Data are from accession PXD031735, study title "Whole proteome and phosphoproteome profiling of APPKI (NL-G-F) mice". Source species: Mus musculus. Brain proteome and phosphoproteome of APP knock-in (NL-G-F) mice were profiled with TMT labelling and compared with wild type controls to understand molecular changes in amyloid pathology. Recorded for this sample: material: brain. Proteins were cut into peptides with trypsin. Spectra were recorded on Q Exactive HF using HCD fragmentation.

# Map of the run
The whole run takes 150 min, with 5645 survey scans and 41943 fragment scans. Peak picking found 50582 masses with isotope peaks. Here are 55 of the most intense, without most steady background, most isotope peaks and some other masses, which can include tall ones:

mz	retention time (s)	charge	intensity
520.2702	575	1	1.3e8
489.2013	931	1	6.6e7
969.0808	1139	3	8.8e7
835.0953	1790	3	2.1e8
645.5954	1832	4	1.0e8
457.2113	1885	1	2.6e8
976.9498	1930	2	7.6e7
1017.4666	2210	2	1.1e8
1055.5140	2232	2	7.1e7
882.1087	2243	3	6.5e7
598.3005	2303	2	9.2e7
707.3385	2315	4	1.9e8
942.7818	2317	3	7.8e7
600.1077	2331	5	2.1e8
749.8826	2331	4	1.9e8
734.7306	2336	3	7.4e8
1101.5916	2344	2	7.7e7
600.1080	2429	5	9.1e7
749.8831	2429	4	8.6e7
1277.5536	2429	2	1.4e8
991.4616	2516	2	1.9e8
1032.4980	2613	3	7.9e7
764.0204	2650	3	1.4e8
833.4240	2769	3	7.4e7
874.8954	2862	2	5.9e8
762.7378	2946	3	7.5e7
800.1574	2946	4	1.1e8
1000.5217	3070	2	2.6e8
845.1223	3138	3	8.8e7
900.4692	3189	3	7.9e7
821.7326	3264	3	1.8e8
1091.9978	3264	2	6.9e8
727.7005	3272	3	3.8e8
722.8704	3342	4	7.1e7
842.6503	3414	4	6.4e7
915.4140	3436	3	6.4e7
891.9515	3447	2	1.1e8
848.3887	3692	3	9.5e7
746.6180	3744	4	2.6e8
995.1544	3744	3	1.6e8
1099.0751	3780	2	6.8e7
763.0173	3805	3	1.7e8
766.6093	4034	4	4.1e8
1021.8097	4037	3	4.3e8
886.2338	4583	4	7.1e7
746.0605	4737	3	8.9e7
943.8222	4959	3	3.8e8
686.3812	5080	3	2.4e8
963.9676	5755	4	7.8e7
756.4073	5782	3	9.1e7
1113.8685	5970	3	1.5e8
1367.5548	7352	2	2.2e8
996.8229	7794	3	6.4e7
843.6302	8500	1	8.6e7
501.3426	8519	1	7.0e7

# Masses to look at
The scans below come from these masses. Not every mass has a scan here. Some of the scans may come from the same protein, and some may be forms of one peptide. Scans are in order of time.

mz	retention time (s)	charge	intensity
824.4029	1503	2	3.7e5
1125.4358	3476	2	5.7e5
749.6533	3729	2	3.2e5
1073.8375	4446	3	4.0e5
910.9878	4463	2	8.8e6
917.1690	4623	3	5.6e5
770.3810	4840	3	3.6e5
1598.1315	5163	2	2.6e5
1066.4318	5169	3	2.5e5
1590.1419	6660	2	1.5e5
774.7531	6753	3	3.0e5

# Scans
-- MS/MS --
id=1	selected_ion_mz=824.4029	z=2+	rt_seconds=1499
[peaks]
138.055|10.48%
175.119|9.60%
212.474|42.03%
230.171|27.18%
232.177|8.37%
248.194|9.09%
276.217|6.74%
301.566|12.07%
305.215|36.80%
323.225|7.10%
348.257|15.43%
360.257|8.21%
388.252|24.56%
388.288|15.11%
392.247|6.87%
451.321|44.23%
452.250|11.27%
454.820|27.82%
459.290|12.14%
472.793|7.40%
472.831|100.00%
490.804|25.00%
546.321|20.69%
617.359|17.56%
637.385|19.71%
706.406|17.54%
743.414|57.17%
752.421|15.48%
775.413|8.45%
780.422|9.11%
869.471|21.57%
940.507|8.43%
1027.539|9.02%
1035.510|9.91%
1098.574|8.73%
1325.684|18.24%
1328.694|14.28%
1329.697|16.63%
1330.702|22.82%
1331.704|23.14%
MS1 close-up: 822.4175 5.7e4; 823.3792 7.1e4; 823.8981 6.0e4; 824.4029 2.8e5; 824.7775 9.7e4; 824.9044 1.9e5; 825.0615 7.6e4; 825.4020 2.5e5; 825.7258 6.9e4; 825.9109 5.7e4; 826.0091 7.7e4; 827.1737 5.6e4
Peptide candidates:
* (tmtpro)-M(ox)ASAYS(ph)GEK(tmtpro): 0.99
Explained peaks: y1+ 451.321, whole tag 305.215, y5-H3PO4+ 869.471, b3-CH4SO+ 546.321, y3+ 637.385, b4-CH4SO+ 617.359, y4-H3PO4+ 706.406, b2-CH4SO+ 459.290, b1+ 452.250, b5-CH4SO+ 780.422, y7-H3PO4+ 1027.539, y8-H3PO4+ 1098.574, prec-H3PO4++ 775.413, y6-H3PO4+ 940.507

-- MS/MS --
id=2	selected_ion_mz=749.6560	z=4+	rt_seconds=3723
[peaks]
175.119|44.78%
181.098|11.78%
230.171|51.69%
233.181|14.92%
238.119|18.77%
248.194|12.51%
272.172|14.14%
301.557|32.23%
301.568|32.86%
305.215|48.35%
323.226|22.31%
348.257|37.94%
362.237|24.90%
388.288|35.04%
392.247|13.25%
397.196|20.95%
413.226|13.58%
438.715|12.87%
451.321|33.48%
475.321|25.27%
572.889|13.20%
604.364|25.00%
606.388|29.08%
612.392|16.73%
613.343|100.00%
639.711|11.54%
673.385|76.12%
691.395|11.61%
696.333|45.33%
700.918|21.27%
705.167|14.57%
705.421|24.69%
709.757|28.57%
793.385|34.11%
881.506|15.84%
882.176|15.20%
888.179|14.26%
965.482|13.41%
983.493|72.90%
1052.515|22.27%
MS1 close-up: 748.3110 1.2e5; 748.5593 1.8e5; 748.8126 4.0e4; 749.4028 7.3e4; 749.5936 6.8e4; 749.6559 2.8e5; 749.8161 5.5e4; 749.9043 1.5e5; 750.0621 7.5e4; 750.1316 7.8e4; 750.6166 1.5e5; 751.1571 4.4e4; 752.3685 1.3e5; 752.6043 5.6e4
Peptide candidates:
* (tmtpro)-GLES(ph)PLK(tmtpro)K(tmtpro)S(ph)PSADSIHTR: 0.95
Explained peaks: y5+ 613.343, b4-H3PO4+ 673.385, y9+ 983.493, whole tag 305.215, y1+ 175.119, b2+ 475.321, b3+ 604.364, b1+ 362.237, y10-H3PO4+ 1052.515, y3+ 413.226, y9-H2O+ 965.482

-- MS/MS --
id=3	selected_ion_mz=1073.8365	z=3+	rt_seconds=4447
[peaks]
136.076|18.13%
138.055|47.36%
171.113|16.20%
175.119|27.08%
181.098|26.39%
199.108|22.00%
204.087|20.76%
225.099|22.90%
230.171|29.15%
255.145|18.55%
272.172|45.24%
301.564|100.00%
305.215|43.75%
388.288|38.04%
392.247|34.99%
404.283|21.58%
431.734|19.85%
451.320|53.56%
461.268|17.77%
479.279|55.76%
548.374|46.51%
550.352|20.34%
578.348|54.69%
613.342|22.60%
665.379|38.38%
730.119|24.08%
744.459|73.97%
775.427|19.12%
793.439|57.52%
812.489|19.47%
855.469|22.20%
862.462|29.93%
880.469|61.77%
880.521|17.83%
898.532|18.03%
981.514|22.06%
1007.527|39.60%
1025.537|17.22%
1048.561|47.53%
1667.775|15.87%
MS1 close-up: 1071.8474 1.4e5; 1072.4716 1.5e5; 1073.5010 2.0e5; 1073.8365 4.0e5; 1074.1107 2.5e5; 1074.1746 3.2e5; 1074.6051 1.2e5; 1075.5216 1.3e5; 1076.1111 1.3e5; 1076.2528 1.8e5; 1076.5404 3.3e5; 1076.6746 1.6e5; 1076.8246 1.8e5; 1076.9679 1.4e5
Peptide candidates:
* (tmtpro)-SSVSQSPAPTYPSDSHYTS(ph)LEQNVPR selected as M+1: 0.45
* (tmtpro)-SSVSQSPAPTYPSDSHYT(ph)SLEQNVPR selected as M+1: 0.35
The site of the modification is ambiguous.
Explained peaks (first sequence): b6+ 880.469, b5+ 793.439, b2+ 479.279, b3+ 578.348, b8+ 1048.561, y2+ 272.172, whole tag 305.215, b4+ 665.379, b1+ 392.247, b6-H2O+ 862.462, y1+ 175.119, int PT-H2O 181.098, int SH 225.099, y5+ 613.342, y7+ 855.469, int PT 199.108, a3+ 550.352, b5-H2O+ 775.427, y2-NH3+ 255.145, Y immonium 136.076, b2-H2O+ 461.268, y9-H3PO4+ 1025.537, int PT-CO 171.113

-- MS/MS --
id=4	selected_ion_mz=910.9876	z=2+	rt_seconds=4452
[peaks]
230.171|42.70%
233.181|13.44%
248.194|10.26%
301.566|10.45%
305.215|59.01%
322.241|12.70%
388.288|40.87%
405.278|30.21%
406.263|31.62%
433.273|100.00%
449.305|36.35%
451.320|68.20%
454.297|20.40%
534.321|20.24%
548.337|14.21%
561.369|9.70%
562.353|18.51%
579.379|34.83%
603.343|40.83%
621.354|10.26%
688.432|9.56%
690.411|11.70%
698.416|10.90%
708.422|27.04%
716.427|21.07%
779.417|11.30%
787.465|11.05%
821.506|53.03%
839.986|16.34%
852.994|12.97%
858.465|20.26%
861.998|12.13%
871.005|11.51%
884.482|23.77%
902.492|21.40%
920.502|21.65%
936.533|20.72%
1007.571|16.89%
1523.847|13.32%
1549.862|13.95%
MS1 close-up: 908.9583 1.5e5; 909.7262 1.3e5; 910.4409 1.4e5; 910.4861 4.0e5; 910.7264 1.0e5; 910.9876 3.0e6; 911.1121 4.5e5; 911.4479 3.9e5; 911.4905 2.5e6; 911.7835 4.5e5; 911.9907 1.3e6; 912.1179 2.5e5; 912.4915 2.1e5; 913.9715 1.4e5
Peptide candidates:
* (tmtpro)-QTS(ph)LADLEQK(tmtpro): 0.99
Explained peaks: b1+ 433.273, y1+ 451.320, whole tag 305.215, y4+ 821.506, b3-H3PO4+ 603.343, y2+ 579.379, a1+ 405.278, y3+ 708.422, b6-H3PO4+ 902.492, b4-H3PO4+ 716.427, y5+ 936.533, b2+ 534.321, y2-NH3+ 562.353, y6+ 1007.571, prec-H3PO4++ 861.998, y3-H2O+ 690.411, b5-H3PO4+ 787.465, y2-H2O+ 561.369

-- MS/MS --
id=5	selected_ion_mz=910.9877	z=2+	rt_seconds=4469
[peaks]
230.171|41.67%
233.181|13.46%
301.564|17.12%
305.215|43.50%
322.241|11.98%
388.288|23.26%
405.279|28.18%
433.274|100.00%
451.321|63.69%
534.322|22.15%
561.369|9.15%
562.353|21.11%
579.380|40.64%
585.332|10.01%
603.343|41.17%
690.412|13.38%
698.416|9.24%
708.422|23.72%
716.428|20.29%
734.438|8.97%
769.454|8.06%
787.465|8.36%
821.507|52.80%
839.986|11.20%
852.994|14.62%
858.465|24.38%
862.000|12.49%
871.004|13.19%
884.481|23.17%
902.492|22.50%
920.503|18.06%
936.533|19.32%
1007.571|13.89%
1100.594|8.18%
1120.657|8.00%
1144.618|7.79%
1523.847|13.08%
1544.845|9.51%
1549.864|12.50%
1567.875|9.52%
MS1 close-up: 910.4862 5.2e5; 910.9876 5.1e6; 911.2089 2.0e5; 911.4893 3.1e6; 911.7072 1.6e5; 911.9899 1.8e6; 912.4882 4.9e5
The same precursor as scan 4 and at about the same time. Shared peaks include that scan's b1+, b2+, y1+, y2+, y3+, y4+, y5+ and y6+.
Peptide candidates:
* (tmtpro)-QTS(ph)LADLEQK(tmtpro): 0.99
Explained peaks: b1+ 433.274, y1+ 451.321, y4+ 821.507, whole tag 305.215, b3-H3PO4+ 603.343, y2+ 579.380, a1+ 405.279, y3+ 708.422, b6-H3PO4+ 902.492, b2+ 534.322, y2-NH3+ 562.353, b4-H3PO4+ 716.428, y5+ 936.533, y6+ 1007.571, y3-H2O+ 690.412, prec-H3PO4++ 862.000, y2-H2O+ 561.369, b5-H3PO4+ 787.465, y7+ 1120.657, b8-H3PO4+ 1144.618

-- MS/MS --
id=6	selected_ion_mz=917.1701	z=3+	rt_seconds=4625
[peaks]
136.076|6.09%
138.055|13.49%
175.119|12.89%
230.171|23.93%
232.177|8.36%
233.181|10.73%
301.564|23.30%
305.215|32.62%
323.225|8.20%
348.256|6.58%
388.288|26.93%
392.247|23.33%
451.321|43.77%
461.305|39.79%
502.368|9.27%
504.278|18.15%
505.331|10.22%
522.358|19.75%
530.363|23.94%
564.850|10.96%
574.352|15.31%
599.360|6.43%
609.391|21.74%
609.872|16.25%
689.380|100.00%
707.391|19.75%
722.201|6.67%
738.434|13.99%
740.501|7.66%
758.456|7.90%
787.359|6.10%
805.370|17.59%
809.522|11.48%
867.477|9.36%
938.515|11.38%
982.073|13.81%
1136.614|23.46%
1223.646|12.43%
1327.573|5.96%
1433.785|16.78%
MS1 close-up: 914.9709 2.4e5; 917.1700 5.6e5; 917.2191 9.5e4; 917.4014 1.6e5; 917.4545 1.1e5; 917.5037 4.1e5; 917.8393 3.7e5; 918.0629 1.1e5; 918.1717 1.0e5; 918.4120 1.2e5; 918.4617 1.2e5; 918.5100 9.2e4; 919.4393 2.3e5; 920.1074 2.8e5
Peptide candidates:
* (tmtpro)-SLS(ph)DPK(tmtpro)PLSPTAEESAK(tmtpro): 0.99
Explained peaks: b4-H3PO4+ 689.380, y1+ 451.321, whole tag 305.215, int PK(tmtpro) 530.363, y8+ 1136.614, b1+ 392.247, y3+ 609.391, y2+ 522.358, b7++ 707.391, y11+ 1433.785, b6-H3PO4++ 609.872, b3-H3PO4+ 574.352, y4+ 738.434, y13++ 982.073, y9+ 1223.646, y6+ 938.515, b2+ 505.331, y5+ 867.477, int PK(tmtpro)-CO 502.368, b9-H3PO4++ 758.456, int PK(tmtpro)PL 740.501, b4+ 787.359

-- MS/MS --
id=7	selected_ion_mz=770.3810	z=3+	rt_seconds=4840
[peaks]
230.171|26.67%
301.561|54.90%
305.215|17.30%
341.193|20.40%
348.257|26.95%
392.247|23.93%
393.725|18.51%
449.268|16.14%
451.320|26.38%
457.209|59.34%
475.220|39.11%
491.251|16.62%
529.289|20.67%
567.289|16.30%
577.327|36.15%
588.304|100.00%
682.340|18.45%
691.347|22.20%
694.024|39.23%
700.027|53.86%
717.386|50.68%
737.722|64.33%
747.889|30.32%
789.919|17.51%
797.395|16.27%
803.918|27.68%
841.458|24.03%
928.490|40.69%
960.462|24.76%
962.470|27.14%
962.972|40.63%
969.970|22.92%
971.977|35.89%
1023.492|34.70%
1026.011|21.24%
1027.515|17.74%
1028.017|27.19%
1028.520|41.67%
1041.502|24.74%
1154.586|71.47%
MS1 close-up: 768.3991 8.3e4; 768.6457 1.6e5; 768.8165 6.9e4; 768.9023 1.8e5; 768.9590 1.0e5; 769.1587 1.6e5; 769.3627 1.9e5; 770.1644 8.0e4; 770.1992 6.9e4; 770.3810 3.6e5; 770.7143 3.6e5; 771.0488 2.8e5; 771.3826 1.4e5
Peptide candidates:
* (tmtpro)-SGQAS(ph)PSRPESPRPPFDL: 0.99
Explained peaks: y5+ 588.304, y10+ 1154.586, prec-H3PO4+++ 737.722, int PPFD 457.209, b5-H3PO4+ 717.386, y8+ 928.490, b3+ 577.327, b16-NH3++ 1023.492, y13++ 747.889, y7+ 841.458, b1+ 392.247, b8-H3PO4++ 529.289, int PSR 341.193, whole tag 305.215, y4+ 491.251, int PSRPE 567.289, b2+ 449.268

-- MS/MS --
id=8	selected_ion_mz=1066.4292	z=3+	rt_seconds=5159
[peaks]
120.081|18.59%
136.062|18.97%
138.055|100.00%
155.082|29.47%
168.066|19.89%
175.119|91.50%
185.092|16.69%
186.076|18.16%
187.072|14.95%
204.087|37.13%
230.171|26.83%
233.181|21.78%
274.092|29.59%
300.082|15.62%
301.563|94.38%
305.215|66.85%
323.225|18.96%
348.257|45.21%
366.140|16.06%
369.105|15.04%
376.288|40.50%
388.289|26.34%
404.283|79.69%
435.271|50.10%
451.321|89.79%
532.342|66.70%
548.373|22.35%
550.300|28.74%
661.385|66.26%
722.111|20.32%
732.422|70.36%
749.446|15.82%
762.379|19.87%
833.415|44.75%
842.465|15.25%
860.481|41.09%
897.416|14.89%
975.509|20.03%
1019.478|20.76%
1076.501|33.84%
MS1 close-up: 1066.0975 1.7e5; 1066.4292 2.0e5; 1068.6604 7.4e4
Peptide candidates:
* (tmtpro)-VQEAQDS(ph)DS(ph)DTEGGATGGEAEM(ox)DFLR selected as M+2: 0.30
* (tmtpro)-VQEAQDS(ph)DSDT(ph)EGGATGGEAEM(ox)DFLR selected as M+2: 0.20
* (tmtpro)-VQEAQDS(ph)DSDTEGGAT(ph)GGEAEM(ox)DFLR selected as M+2: 0.15
* (tmtpro)-VQEAQDSDS(ph)DT(ph)EGGATGGEAEM(ox)DFLR selected as M+2: 0.10
The site of the modification is ambiguous.
Explained peaks (first sequence): y1+ 175.119, b1+ 404.283, b4+ 732.422, whole tag 305.215, b2+ 532.342, b3+ 661.385, y3+ 435.271, y7-CH4SO+ 833.415, b5+ 860.481, a1+ 376.288, y10-CH4SO+ 1076.501, y4+ 550.300, y9-CH4SO+ 1019.478, b6+ 975.509, y6-CH4SO+ 762.379, F immonium 120.081, b5-H2O+ 842.465, int EG 187.072, y7+ 897.416

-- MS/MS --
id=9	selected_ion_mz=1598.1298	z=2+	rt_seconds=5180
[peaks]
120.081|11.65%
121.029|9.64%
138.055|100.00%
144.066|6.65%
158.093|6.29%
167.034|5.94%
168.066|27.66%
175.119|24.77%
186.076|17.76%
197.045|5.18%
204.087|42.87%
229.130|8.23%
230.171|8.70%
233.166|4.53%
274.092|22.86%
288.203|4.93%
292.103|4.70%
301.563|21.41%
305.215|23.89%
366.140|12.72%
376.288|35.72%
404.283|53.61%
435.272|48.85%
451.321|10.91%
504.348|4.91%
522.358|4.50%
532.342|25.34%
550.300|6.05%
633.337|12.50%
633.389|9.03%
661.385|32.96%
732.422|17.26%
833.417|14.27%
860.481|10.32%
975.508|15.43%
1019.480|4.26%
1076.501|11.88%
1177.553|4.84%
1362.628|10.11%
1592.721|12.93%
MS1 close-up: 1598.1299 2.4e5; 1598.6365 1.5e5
Peptide candidates:
* (tmtpro)-VQEAQDSDS(ph)DT(ph)EGGATGGEAEM(ox)DFLR: 0.30
* (tmtpro)-VQEAQDSDS(ph)DTEGGAT(ph)GGEAEM(ox)DFLR: 0.25
* (tmtpro)-VQEAQDSDSDT(ph)EGGAT(ph)GGEAEM(ox)DFLR: 0.15
* (tmtpro)-VQEAQDS(ph)DSDT(ph)EGGATGGEAEM(ox)DFLR: 0.05
The site of the modification is ambiguous.
Explained peaks (first sequence): b1+ 404.283, y3+ 435.272, a1+ 376.288, b3+ 661.385, b2+ 532.342, y1+ 175.119, whole tag 305.215, b4+ 732.422, b6+ 975.508, y7-CH4SO+ 833.417, y5-CH4SO+ 633.337, y10-CH4SO+ 1076.501, F immonium 120.081, b5+ 860.481, y14-CH4SO+ 1362.628, a3+ 633.389, y1-NH3+ 158.093, y4+ 550.300, y2+ 288.203, a2+ 504.348, y11-CH4SO+ 1177.553, y9-CH4SO+ 1019.480

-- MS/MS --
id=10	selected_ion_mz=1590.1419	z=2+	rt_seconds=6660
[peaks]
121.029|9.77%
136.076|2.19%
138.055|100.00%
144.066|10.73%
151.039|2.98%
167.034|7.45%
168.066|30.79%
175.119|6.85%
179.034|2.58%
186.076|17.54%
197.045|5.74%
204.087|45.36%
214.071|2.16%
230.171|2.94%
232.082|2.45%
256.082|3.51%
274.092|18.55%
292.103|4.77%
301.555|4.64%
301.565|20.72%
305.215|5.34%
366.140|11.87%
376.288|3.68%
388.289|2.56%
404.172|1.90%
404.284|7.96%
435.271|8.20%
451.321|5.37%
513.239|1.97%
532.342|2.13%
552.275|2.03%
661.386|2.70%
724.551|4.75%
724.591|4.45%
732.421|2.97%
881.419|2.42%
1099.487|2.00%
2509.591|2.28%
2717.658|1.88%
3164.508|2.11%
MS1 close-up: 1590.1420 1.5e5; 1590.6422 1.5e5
Peptide candidates:
* (tmtpro)-VQEAQDS(ph)DSDTEGGAT(ph)GGEAEMDFLR: 0.25
* (tmtpro)-VQEAQDSDS(ph)DTEGGAT(ph)GGEAEMDFLR: 0.15
* (tmtpro)-VQEAQDS(ph)DSDT(ph)EGGATGGEAEMDFLR: 0.15
* (tmtpro)-VQEAQDS(ph)DS(ph)DTEGGATGGEAEMDFLR: 0.15
The site of the modification is ambiguous.
Explained peaks (first sequence): y3+ 435.271, b1+ 404.284, y1+ 175.119, whole tag 305.215, a1+ 376.288, b4+ 732.421, b3+ 661.386, y7+ 881.419, b2+ 532.342

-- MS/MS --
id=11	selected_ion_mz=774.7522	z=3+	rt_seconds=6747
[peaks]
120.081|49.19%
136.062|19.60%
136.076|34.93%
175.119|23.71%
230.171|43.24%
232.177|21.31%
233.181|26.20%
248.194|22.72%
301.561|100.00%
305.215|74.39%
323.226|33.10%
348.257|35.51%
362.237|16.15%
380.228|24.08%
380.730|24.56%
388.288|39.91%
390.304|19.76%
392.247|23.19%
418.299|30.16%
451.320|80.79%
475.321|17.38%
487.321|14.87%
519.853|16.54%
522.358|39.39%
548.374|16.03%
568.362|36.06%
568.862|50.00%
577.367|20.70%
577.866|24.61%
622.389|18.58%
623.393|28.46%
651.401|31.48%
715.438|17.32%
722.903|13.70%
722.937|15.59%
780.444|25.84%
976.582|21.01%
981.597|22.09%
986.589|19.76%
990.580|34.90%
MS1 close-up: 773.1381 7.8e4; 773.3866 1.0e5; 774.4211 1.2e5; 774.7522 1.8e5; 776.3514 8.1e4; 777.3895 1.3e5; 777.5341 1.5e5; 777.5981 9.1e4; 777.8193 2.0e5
Peptide candidates:
* (tmtpro)-IS(ph)K(tmtpro)FS(ph)PIEEAK(tmtpro) selected as M+1: 0.99
Explained peaks: y1+ 451.320, whole tag 305.215, F immonium 120.081, y2+ 522.358, y6+ 990.580, y3+ 651.401, b1+ 418.299, y4+ 780.444, a1+ 390.304, b2-H3PO4+ 487.321

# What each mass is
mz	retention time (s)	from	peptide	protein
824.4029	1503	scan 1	(tmtpro)-M(ox)ASAYS(ph)GEK(tmtpro)	Bsn
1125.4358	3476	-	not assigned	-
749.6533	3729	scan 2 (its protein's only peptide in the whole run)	(tmtpro)-GLES(ph)PLK(tmtpro)K(tmtpro)S(ph)PSADSIHTR	Inpp5f (rests on one peptide)
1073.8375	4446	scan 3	(tmtpro)-SSVSQSPAPTYPSDSHYTS(ph)LEQNVPR selected as M+1 (only a guess)	Bsn, if the peptide is right
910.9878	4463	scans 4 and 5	(tmtpro)-QTS(ph)LADLEQK(tmtpro)	Bsn
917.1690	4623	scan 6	(tmtpro)-SLS(ph)DPK(tmtpro)PLSPTAEESAK(tmtpro)	Bsn
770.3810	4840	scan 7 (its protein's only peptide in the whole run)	(tmtpro)-SGQAS(ph)PSRPESPRPPFDL	Dnm1 (or a close relative) (rests on one peptide)
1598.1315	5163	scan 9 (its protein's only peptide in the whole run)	(tmtpro)-VQEAQDSDS(ph)DT(ph)EGGATGGEAEM(ox)DFLR (only a guess)	Sirt2, if the peptide is right (rests on one peptide)
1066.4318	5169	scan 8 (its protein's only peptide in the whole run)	(tmtpro)-VQEAQDS(ph)DS(ph)DTEGGATGGEAEM(ox)DFLR selected as M+2 (only a guess)	Sirt2, if the peptide is right (rests on one peptide)
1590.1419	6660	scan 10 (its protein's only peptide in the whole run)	(tmtpro)-VQEAQDS(ph)DSDTEGGAT(ph)GGEAEMDFLR (only a guess)	Sirt2, if the peptide is right (rests on one peptide)
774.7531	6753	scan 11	(tmtpro)-IS(ph)K(tmtpro)FS(ph)PIEEAK(tmtpro) selected as M+1	Bsn

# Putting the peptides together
- Scans 1, 4, 5, 6 and 11: 4 peptides of Protein bassoon (Bsn, O88737). These scans cover residues 2858-2874, 3156-3165, 3378-3388 and 3455-3463 of its 3942 residues. Scan 3 may belong here too.